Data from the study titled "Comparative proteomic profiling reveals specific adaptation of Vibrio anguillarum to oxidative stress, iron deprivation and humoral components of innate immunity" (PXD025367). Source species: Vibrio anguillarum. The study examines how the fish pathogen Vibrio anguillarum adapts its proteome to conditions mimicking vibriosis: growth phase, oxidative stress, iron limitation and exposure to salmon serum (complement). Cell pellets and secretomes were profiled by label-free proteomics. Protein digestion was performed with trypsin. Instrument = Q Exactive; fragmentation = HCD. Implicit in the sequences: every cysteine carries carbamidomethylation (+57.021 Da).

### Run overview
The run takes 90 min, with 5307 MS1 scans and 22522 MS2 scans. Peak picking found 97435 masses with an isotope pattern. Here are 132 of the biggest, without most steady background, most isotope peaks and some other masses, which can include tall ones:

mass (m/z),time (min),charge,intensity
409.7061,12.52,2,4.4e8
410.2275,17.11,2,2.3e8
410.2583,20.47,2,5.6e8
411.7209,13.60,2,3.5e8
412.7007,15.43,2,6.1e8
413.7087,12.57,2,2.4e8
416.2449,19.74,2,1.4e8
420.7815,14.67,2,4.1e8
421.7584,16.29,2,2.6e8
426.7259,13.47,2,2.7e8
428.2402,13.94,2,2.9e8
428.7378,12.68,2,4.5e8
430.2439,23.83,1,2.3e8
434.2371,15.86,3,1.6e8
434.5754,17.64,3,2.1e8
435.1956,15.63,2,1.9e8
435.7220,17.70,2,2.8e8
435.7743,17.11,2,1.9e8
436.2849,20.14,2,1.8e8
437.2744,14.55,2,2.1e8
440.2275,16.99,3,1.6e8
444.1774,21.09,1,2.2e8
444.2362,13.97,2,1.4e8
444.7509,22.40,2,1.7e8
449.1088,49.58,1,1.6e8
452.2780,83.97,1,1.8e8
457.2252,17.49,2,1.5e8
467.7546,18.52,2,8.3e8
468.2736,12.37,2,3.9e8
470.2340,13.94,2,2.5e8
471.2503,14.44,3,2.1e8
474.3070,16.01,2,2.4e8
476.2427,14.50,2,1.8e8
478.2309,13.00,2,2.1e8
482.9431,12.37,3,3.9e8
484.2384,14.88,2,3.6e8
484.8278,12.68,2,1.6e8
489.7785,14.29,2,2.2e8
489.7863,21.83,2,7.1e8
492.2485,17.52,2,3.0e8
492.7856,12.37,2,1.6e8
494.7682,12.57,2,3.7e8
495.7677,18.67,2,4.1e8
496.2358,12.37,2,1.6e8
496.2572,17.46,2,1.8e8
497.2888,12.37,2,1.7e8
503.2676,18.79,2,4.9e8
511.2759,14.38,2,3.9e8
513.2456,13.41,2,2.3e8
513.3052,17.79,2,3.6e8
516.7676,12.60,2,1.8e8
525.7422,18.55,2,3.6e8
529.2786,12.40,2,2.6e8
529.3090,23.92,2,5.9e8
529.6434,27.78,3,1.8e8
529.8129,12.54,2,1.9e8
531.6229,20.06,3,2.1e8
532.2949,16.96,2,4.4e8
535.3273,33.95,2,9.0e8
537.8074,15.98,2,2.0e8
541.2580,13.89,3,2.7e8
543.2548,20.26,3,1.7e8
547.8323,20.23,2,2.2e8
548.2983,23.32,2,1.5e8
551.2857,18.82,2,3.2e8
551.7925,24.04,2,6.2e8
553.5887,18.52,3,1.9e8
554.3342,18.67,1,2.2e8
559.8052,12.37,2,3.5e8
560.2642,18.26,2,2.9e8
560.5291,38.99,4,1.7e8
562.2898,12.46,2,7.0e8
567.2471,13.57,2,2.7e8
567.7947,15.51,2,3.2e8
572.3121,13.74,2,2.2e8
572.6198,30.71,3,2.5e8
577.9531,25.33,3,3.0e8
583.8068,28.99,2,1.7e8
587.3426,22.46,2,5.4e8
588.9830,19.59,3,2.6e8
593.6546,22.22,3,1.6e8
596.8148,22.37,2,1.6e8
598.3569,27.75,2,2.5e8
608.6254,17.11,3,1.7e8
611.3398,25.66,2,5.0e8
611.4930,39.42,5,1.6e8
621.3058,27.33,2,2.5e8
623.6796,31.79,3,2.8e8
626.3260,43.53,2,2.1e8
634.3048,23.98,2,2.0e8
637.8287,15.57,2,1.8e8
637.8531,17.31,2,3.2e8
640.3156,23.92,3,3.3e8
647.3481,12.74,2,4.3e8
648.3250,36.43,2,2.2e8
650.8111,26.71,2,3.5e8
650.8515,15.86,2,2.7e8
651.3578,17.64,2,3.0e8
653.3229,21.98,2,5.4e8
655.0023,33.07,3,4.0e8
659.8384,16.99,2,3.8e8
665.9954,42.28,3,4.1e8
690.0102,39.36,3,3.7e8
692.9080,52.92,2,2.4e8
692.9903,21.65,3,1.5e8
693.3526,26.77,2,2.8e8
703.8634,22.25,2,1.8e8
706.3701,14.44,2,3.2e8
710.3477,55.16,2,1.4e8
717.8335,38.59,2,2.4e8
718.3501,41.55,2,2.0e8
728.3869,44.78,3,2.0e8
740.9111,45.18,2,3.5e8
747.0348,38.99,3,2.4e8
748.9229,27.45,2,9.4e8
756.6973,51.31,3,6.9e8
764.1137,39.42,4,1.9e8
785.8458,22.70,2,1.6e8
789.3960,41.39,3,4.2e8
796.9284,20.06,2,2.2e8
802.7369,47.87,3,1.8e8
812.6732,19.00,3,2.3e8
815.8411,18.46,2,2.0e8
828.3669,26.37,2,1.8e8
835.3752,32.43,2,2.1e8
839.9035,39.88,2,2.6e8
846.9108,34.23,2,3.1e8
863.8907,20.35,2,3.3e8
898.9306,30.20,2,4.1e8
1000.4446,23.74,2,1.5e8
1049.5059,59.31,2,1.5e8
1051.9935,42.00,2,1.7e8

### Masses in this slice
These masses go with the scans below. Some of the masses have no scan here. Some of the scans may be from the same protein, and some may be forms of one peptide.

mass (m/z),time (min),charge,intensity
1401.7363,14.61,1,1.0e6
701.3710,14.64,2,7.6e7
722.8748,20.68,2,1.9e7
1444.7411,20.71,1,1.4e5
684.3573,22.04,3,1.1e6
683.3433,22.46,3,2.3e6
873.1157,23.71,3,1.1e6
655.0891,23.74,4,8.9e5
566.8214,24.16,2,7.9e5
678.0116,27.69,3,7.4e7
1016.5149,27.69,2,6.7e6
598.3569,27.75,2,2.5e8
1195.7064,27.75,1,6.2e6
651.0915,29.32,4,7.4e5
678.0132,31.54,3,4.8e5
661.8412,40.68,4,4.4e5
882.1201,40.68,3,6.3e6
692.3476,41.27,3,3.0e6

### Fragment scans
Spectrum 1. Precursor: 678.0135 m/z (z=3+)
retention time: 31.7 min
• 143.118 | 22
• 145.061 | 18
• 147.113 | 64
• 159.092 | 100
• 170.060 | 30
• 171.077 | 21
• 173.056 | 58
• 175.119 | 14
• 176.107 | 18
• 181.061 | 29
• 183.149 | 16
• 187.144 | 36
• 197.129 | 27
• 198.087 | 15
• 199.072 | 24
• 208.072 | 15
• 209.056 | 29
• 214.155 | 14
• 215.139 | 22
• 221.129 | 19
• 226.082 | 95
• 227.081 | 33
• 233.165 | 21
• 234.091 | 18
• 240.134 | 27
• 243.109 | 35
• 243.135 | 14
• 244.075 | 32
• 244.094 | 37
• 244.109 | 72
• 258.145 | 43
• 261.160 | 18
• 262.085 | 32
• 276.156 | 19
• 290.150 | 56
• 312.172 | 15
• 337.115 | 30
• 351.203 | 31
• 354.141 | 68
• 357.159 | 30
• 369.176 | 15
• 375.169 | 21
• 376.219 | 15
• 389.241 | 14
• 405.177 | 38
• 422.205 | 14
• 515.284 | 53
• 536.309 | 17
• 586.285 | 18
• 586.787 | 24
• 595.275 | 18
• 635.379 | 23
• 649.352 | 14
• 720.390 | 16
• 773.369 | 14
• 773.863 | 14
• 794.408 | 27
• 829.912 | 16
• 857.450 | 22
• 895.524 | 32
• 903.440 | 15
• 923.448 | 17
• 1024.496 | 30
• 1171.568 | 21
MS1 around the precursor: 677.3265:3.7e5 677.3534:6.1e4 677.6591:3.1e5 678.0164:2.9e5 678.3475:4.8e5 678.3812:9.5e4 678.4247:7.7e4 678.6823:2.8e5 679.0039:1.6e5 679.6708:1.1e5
Fragment annotation:
147.113,y1
159.092,immonium W
244.109,b2
258.145,y2-NH3
376.219,y3
649.352,y6
720.390,y7
829.912,y16-NH3++
857.450,y8
Candidate: WGIESGLMTTVHATTATQK (90%)

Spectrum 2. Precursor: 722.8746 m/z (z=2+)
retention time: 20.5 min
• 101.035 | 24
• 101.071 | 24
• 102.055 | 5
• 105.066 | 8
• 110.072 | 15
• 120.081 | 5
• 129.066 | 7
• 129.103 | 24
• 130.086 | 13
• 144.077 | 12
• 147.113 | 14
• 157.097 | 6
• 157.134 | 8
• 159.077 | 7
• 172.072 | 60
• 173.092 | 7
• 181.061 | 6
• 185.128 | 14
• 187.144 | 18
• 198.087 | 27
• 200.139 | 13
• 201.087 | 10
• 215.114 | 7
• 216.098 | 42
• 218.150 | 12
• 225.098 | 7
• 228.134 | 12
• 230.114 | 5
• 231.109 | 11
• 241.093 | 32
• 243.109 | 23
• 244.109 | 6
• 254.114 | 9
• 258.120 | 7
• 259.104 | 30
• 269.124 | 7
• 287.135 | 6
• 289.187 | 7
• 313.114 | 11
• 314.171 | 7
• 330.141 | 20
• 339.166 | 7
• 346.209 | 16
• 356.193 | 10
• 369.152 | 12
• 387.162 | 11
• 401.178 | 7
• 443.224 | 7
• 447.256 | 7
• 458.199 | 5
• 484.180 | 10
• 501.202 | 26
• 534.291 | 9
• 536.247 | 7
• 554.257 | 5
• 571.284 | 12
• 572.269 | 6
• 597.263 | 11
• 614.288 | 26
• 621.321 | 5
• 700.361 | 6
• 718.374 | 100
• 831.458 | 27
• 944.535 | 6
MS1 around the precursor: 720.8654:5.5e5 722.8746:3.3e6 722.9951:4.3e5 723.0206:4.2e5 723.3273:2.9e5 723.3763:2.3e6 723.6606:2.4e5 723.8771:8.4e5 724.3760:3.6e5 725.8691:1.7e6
Fragment annotation:
101.035,b1
101.071,immonium Q
129.066,internal-GA
129.103,y1-H2O
130.086,y1-NH3
144.077,a2
147.113,y1
159.077,internal-AS
172.072,b2
198.087,internal-SQ-H2O
200.139,y2-H2O
215.114,internal-QN-CO
216.098,internal-SQ
218.150,y2
228.134,internal-NI
230.114,internal-TGA
231.109,a3
241.093,b3-H2O
243.109,internal-QN
259.104,b3
269.124,internal-ASQ-H2O
287.135,internal-ASQ
289.187,y3
330.141,internal-SQN
346.209,y4
356.193,internal-QNI
369.152,b4-H2O
387.162,b4
401.178,internal-ASQN
443.224,internal-SQNI
447.256,y5
484.180,b5-NH3
501.202,b5
534.291,y6
597.263,b6-NH3
614.288,b6
621.321,y7
700.361,y8-H2O
718.374,y8
831.458,y9
944.535,y10
Candidate: [Carbamyl]-GASQNIIPSSTGAAK (85%)

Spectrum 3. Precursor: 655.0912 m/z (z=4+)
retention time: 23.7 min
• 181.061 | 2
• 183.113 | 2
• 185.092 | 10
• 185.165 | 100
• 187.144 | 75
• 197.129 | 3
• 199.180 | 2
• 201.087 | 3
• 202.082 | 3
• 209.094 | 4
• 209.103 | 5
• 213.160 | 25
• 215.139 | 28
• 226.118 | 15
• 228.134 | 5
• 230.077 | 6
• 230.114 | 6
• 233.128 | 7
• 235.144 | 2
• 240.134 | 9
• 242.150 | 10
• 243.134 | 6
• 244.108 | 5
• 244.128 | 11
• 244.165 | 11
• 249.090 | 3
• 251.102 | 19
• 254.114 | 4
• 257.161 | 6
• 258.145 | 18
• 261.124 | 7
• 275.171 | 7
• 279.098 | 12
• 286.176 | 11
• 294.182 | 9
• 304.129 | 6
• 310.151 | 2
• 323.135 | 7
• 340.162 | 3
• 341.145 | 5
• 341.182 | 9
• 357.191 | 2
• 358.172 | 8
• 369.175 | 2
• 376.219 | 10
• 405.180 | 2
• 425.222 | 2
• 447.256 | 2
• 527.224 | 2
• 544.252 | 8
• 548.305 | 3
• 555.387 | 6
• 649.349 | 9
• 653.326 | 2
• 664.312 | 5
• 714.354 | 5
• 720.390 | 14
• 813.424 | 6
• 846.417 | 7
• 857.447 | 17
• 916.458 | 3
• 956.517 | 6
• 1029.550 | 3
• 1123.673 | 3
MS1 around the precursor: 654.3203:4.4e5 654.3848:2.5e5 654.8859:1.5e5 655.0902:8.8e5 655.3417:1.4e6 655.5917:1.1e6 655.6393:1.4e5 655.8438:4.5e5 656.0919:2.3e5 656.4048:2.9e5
Against scan 1, the neutral mass is about 585.32 Da heavier. The peaks in common include scan 1's y3, y6, y7 and y8.
Fragment annotation:
185.165,a2
213.160,b2
257.161,y2-H2O
258.145,y2-NH3
275.171,y2
310.151,internal-HAT
357.191,internal-WGI
358.172,internal-NDK
376.219,y3
405.180,internal-SGLM[Oxidation]
447.256,y4
544.252,internal-NDKW
548.305,y5
649.349,y6
653.326,y12++
720.390,y7
813.424,b7
846.417,y16++
857.447,y8
956.517,y9
Candidate: VLNDKWGIESGLM[Oxidation]TTVHATTATQK (99%)

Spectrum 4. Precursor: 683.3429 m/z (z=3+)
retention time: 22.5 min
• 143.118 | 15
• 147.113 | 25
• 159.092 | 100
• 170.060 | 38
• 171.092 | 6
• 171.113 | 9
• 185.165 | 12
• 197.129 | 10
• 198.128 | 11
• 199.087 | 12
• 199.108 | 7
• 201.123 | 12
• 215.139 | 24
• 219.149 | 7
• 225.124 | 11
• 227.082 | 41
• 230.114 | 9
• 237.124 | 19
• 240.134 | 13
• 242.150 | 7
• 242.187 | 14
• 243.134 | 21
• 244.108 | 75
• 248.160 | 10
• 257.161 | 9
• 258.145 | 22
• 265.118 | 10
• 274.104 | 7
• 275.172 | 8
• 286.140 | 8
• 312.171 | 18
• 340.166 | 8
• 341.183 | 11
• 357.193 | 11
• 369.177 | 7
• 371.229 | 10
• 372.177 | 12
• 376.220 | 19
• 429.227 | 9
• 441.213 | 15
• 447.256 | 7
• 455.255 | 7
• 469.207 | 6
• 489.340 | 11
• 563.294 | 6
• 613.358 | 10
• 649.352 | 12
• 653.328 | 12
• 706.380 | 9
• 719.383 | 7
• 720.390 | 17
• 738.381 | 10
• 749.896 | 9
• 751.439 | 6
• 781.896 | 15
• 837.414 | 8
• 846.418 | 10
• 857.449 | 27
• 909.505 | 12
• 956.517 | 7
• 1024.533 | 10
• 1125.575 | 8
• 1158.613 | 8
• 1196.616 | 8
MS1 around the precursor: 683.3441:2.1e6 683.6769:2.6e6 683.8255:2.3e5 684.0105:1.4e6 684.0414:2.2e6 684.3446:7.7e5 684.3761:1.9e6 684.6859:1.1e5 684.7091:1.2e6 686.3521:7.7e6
Compared with scan 1, the neutral mass is about 15.99 Da heavier. The peaks in common include scan 1's b2, y1, y3, y6, y7 and y8.
Fragment annotation:
143.118,internal-GI-CO
147.113,y1
159.092,immonium W
171.113,internal-GI
201.123,internal-TV
215.139,internal-IE-CO
225.124,internal-IE-H2O
230.114,internal-TQ
243.134,internal-IE
244.108,b2
257.161,y2-H2O
258.145,y2-NH3
274.104,internal-ESG
275.172,y2
357.193,b3
376.220,y3
429.227,y8++
447.256,y4
649.352,y6
653.328,y12++
706.380,y14-CH4SO++
720.390,y7
738.381,y14++
749.896,y15-CH4SO++
781.896,y15++
837.414,y16-H2O++
846.418,y16++
857.449,y8
956.517,y9
1158.613,y11
Candidate: WGIESGLM[Oxidation]TTVHATTATQK (99%)
Likely also present: LKELEIQATDGTFDKLTK (3+, m/z 684.04): b2 242.187, y2 248.160, b3 371.229, y4 489.340, b5 613.358, y6 751.439, y8 909.505, y9 1024.533, y10 1125.575, y11 1196.616

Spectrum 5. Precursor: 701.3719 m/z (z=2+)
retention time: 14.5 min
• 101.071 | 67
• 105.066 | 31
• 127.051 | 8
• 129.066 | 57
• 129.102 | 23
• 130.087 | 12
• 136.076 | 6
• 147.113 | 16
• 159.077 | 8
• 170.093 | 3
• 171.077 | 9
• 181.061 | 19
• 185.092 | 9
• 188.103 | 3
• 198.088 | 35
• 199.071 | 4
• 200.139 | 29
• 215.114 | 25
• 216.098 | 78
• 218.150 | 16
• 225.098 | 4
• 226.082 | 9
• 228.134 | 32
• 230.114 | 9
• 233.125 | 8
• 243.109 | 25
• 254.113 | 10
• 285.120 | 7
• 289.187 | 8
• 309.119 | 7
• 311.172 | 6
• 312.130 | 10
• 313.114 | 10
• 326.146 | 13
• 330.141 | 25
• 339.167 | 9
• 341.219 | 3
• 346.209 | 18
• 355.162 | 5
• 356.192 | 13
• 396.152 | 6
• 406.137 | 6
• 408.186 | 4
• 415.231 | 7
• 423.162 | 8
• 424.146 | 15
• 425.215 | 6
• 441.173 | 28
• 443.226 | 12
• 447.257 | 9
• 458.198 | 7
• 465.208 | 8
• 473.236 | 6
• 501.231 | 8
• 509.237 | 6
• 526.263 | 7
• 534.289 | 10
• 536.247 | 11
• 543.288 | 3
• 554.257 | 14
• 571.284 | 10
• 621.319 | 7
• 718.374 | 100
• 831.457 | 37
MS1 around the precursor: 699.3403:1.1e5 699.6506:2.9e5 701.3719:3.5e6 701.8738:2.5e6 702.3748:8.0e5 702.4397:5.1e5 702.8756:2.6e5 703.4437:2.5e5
Relative to scan 2, this peptide measures about 43.01 Da lighter. The peaks in common include scan 2's y2, y3, y4, y5, y6, y7, y8 and y9. Shifted by that mass: scan 2's b2 to 129.066, b3 to 216.098, b5 to 458.198, b6 to 571.284.
Fragment annotation:
101.071,a2
129.066,b2
129.102,y1-H2O
130.087,y1-NH3
147.113,y1
159.077,internal-AS
185.092,internal-PS
188.103,a3
198.088,b3-H2O
200.139,y2-H2O
215.114,internal-QN-CO
216.098,b3
218.150,y2
228.134,internal-NI
230.114,internal-TGA
243.109,internal-QN
289.187,y3
312.130,internal-SQN-H2O
326.146,b4-H2O
330.141,internal-SQN
341.219,internal-NII
346.209,y4
356.192,internal-QNI
441.173,b5-NH3
443.226,internal-SQNI
447.257,y5
458.198,b5
501.231,internal-PSSTGA
534.289,y6
543.288,a6
554.257,b6-NH3
571.284,b6
621.319,y7
718.374,y8
831.457,y9
Candidate: GASQNIIPSSTGAAK (98%)

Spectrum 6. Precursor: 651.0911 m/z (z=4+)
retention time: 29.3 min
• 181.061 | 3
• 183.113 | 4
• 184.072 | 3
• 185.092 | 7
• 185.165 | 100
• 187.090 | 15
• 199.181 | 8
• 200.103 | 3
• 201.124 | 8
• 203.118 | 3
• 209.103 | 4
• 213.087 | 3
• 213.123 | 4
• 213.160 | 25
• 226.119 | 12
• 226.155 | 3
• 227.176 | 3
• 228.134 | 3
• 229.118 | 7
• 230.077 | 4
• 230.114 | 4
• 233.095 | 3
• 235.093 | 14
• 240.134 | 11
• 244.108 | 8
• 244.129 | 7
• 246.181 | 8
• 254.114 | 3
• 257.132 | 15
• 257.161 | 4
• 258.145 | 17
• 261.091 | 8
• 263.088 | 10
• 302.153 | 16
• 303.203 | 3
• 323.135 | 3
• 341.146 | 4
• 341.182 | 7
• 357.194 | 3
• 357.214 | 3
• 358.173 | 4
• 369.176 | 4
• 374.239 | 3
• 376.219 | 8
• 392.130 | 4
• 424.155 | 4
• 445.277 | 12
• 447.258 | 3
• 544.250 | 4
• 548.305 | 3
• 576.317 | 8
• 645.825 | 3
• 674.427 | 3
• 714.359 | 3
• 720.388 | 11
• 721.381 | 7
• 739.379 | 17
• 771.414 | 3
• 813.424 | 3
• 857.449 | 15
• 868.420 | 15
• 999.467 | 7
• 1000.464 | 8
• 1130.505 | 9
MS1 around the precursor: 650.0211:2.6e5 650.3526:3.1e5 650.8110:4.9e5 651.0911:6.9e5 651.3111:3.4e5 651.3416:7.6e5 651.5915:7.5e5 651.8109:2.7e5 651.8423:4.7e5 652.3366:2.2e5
Relative to scan 3, the neutral mass is about 16.00 Da lighter. The peaks in common include scan 3's b2, b7, y3, y4, y5, y7 and y8.
Fragment annotation:
185.165,a2
213.160,b2
257.161,y2-H2O
258.145,y2-NH3
302.153,internal-GLM
357.194,internal-WGI
358.173,internal-NDK
376.219,y3
447.258,y4
544.250,internal-NDKW
548.305,y5
720.388,y7
721.381,y14-H2O++
739.379,b6-NH3
813.424,b7
857.449,y8
Candidate: VLNDKWGIESGLMTTVHATTATQK (90%)

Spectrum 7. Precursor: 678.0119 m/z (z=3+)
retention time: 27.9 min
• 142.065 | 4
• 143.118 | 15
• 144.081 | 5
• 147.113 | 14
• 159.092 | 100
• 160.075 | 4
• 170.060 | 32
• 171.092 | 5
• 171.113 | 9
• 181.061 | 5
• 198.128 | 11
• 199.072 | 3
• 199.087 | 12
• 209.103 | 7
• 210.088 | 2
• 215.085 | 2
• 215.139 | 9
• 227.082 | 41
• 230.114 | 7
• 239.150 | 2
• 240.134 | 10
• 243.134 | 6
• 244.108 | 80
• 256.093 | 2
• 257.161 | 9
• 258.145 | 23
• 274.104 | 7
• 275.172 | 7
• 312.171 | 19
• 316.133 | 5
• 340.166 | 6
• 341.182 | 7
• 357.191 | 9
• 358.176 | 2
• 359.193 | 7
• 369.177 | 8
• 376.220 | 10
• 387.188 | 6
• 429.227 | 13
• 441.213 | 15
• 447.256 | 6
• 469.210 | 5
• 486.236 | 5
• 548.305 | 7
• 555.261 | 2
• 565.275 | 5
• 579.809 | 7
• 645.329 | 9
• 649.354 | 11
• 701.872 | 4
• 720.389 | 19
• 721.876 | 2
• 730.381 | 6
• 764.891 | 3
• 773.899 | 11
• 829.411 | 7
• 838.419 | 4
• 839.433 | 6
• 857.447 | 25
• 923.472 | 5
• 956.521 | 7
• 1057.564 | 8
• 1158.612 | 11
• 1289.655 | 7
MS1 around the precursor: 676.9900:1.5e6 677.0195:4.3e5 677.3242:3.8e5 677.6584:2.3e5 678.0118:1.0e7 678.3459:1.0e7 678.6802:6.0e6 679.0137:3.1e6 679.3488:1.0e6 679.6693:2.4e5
The same precursor as scan 1, but 4 min earlier. The peaks in common include scan 1's b2, y1, y3, y6, y7 and y8.
Fragment annotation:
143.118,internal-GI-CO
147.113,y1
159.092,immonium W
171.113,internal-GI
209.103,internal-HA
215.139,internal-IE-CO
230.114,internal-TQ
243.134,internal-IE
244.108,b2
256.093,internal-ESG-H2O
257.161,y2-H2O
258.145,y2-NH3
274.104,internal-ESG
275.172,y2
357.191,b3
359.193,y3-NH3
376.220,y3
387.188,internal-GIES
429.227,y8++
447.256,y4
486.236,b4
548.305,y5
555.261,b5-H2O
579.809,y11++
645.329,y12++
649.354,y6
701.872,y13++
720.389,y7
721.876,y14-NH3++
730.381,y14++
764.891,y15-H2O++
773.899,y15++
829.411,y16-H2O++
838.419,y16++
839.433,y8-H2O
857.447,y8
923.472,y18++
956.521,y9
1057.564,y10
1158.612,y11
1289.655,y12
Candidate: WGIESGLMTTVHATTATQK (99%)

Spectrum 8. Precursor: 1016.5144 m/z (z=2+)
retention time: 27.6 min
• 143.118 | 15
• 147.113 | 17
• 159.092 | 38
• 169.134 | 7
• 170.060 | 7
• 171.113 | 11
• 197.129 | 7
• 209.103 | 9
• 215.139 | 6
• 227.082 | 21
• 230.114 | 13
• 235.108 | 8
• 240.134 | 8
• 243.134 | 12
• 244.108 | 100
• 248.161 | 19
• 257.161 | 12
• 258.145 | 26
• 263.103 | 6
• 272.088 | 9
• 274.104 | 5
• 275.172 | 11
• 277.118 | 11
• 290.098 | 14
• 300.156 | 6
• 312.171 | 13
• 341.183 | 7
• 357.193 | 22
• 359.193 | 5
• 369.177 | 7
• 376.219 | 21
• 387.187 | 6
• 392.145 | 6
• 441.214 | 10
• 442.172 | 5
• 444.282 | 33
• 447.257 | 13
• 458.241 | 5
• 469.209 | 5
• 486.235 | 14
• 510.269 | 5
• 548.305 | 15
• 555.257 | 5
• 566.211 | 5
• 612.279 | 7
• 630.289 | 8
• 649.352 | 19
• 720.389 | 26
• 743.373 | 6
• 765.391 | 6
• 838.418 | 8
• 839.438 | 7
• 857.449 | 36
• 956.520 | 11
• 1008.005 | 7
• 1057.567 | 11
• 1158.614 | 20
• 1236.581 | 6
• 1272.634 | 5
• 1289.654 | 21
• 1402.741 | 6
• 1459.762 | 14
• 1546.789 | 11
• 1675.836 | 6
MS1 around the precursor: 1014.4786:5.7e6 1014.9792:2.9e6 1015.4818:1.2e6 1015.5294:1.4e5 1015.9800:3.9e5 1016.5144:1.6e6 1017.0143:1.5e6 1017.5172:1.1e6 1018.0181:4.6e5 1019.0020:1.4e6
The same neutral mass as scan 7, in a different charge state and at about the same time. The peaks in common include that scan's y6, y7, y8, y9, y10, y11, y12 and y16++.
Fragment annotation:
143.118,internal-GI-CO
147.113,y1
159.092,immonium W
171.113,internal-GI
209.103,internal-HA
215.139,internal-IE-CO
230.114,internal-TQ
243.134,internal-IE
244.108,b2
257.161,y2-H2O
258.145,y2-NH3
274.104,internal-ESG
275.172,y2
300.156,internal-GIE
357.193,b3
359.193,y3-NH3
376.219,y3
387.187,internal-GIES
447.257,y4
458.241,a4
486.235,b4
548.305,y5
555.257,b5-H2O
612.279,b6-H2O
630.289,b6
649.352,y6
720.389,y7
743.373,b7
765.391,y15-NH3++
838.418,y16++
839.438,y8-H2O
857.449,y8
956.520,y9
1008.005,parent-NH3++
1057.567,y10
1158.614,y11
1272.634,y12-NH3
1289.654,y12
1402.741,y13
1459.762,y14
1546.789,y15
1675.836,y16
Candidate: WGIESGLMTTVHATTATQK (99%)

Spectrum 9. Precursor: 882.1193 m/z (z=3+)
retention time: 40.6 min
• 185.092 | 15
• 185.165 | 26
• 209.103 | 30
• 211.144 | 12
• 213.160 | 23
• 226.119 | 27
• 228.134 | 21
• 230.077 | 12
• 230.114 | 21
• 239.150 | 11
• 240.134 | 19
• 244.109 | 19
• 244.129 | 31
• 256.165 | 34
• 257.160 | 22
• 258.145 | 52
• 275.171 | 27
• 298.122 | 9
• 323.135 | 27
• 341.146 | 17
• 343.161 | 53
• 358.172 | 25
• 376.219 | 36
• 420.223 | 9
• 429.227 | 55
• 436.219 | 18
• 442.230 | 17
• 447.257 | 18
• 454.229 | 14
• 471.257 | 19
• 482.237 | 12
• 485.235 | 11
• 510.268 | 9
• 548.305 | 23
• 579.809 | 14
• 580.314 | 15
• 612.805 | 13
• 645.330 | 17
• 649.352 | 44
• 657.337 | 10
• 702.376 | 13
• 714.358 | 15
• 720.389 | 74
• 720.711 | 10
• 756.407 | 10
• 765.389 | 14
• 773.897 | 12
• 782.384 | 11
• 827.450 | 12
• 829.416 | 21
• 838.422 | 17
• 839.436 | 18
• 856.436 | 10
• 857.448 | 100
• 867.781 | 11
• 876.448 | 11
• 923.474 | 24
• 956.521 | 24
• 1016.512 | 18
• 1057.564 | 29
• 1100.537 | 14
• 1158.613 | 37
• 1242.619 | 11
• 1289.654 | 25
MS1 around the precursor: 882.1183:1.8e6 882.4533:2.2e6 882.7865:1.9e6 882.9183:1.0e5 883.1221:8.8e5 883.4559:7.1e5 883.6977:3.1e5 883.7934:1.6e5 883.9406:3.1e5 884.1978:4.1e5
Relative to scan 6, the neutral mass is about 43.00 Da heavier. Recurring here: scan 6's y3, y4, y5, y7 and y8. Moved by the same mass: scan 6's b2 to 256.165, b7 to 856.436.
Fragment annotation:
209.103,internal-HA
228.134,internal-LN
230.077,internal-ND
230.114,internal-TQ
244.109,internal-WG
244.129,internal-DK
256.165,b2
257.160,y2-H2O
258.145,y2-NH3
275.171,y2
343.161,internal-LND
358.172,internal-NDK
376.219,y3
420.223,y8-H2O++
429.227,y8++
447.257,y4
471.257,internal-LNDK
485.235,b4
548.305,y5
579.809,y11++
580.314,y11++ M+1
612.805,b11-H2O++
645.330,y12++
649.352,y6
702.376,y7-H2O
720.389,y7
765.389,y15-NH3++
773.897,y15++
782.384,b6-NH3
829.416,y16-H2O++
838.422,y16++
839.436,y8-H2O
856.436,b7
857.448,y8
876.448,parent-NH3+++
923.474,y18++
956.521,y9
1016.512,y19++
1057.564,y10
1158.613,y11
1242.619,b11
1289.654,y12
Candidate: [Carbamyl]-VLNDKWGIESGLMTTVHATTATQK (85%)

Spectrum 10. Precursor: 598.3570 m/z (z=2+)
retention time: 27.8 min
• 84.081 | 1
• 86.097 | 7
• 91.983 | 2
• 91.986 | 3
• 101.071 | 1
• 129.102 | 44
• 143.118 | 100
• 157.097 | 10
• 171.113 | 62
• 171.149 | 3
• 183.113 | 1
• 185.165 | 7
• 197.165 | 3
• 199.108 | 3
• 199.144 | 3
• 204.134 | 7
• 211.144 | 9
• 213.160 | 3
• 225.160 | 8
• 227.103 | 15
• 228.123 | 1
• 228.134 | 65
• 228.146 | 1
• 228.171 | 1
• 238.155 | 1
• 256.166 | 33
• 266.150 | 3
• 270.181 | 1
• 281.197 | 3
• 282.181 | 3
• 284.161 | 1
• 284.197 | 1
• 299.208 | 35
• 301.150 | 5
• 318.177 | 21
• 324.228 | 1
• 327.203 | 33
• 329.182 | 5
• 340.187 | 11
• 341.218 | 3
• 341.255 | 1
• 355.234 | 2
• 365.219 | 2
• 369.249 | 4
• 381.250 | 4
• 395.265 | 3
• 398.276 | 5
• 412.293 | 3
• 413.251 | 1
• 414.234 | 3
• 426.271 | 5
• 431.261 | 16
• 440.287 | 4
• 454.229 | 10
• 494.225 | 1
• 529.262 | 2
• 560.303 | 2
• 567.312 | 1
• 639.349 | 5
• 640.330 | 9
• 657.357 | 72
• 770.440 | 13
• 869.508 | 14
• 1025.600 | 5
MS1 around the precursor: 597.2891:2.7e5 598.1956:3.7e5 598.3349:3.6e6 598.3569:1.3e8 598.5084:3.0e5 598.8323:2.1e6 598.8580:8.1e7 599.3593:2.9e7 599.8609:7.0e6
Fragment annotation:
84.081,immonium K-NH3
86.097,immonium L/I
129.102,y1-H2O
143.118,a2
157.097,internal-VG
171.113,b2
171.149,internal-VV-CO
185.165,internal-VI-CO
199.108,internal-PE-CO
199.144,internal-VV
204.134,y2
211.144,internal-IP
213.160,internal-VI
227.103,internal-PE
228.134,b3
256.166,internal-VGV
299.208,a4
301.150,y3-NH3
318.177,y3
327.203,b4
329.182,y6++
340.187,internal-IPE
355.234,internal-VGVV
369.249,internal-GVVI
398.276,a5
413.251,y4-H2O
414.234,y4-NH3
426.271,b5
431.261,y4
454.229,internal-PELN
560.303,y5
639.349,y6-H2O
640.330,y6-NH3
657.357,y6
770.440,y7
869.508,y8
1025.600,y10
Candidate: AVGVVIPELNGK (99%)

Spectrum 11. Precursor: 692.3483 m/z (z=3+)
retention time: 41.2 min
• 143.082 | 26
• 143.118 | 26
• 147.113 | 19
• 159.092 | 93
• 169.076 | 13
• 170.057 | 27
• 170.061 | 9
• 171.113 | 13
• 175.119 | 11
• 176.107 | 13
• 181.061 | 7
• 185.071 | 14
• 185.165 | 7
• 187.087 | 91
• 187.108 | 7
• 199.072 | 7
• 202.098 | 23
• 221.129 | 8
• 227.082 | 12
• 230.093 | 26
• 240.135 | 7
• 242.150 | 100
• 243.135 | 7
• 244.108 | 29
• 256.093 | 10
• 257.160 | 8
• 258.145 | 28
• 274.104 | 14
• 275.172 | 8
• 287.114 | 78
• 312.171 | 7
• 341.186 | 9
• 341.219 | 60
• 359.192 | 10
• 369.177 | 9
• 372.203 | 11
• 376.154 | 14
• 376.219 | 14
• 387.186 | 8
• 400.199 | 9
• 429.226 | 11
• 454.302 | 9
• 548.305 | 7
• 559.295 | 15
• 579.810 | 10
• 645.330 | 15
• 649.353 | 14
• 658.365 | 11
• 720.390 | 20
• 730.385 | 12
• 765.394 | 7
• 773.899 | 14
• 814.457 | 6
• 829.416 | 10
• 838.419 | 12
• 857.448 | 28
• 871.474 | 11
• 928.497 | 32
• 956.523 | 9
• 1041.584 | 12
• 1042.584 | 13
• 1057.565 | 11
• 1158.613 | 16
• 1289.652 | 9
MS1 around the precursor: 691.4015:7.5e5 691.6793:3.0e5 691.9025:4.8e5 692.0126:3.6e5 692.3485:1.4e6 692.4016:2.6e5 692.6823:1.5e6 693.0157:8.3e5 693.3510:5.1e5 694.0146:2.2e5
Compared with scan 1, this peptide measures about 43.00 Da heavier. Recurring here: that scan's y1, y3, y6, y7 and y8. Moved by the same mass: that scan's b2 to 287.114.
Fragment annotation:
143.118,internal-GI-CO
147.113,y1
159.092,immonium W
171.113,internal-GI
202.098,a1
230.093,b1
243.135,internal-IE
256.093,internal-ESG-H2O
257.160,y2-H2O
258.145,y2-NH3
274.104,internal-ESG
275.172,y2
287.114,b2
359.192,y3-NH3
372.203,a3
376.219,y3
387.186,internal-GIES
400.199,b3
429.226,y8++
548.305,y5
579.810,y11++
645.330,y12++
649.353,y6
720.390,y7
730.385,y14++
773.899,y15++
829.416,y16-H2O++
838.419,y16++
857.448,y8
956.523,y9
1057.565,y10
1158.613,y11
1289.652,y12
Candidate: [Carbamyl]-WGIESGLMTTVHATTATQK (70%)

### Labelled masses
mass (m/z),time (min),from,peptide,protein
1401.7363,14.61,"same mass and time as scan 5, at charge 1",GASQNIIPSSTGAAK,gapA
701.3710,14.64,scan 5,GASQNIIPSSTGAAK,gapA
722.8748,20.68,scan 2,[Carbamyl]-GASQNIIPSSTGAAK,gapA
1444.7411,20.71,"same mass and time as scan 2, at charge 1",[Carbamyl]-GASQNIIPSSTGAAK,gapA
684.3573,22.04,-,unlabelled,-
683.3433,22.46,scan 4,WGIESGLM[Oxidation]TTVHATTATQK,gapA
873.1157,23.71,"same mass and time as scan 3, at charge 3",VLNDKWGIESGLM[Oxidation]TTVHATTATQK,gapA
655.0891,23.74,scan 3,VLNDKWGIESGLM[Oxidation]TTVHATTATQK,gapA
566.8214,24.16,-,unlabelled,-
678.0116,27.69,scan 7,WGIESGLMTTVHATTATQK,gapA
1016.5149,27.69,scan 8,WGIESGLMTTVHATTATQK,gapA
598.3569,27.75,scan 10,AVGVVIPELNGK,gapA
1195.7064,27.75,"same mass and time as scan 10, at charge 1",AVGVVIPELNGK,gapA
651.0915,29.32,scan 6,VLNDKWGIESGLMTTVHATTATQK,gapA
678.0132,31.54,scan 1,WGIESGLMTTVHATTATQK,gapA
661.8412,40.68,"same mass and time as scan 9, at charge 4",[Carbamyl]-VLNDKWGIESGLMTTVHATTATQK,gapA
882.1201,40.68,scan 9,[Carbamyl]-VLNDKWGIESGLMTTVHATTATQK,gapA
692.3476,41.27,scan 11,[Carbamyl]-WGIESGLMTTVHATTATQK (uncertain),"gapA, if the peptide is right"

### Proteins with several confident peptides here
- Scans 1, 2, 3, 4, 5, 6, 7, 8, 9 and 10: 4 peptides of Glyceraldehyde-3-phosphate dehydrogenase (gapA, G9BXQ4). These scans cover residues 161-184 and 199-225 of its 331 residues. Scan 11 may belong here too.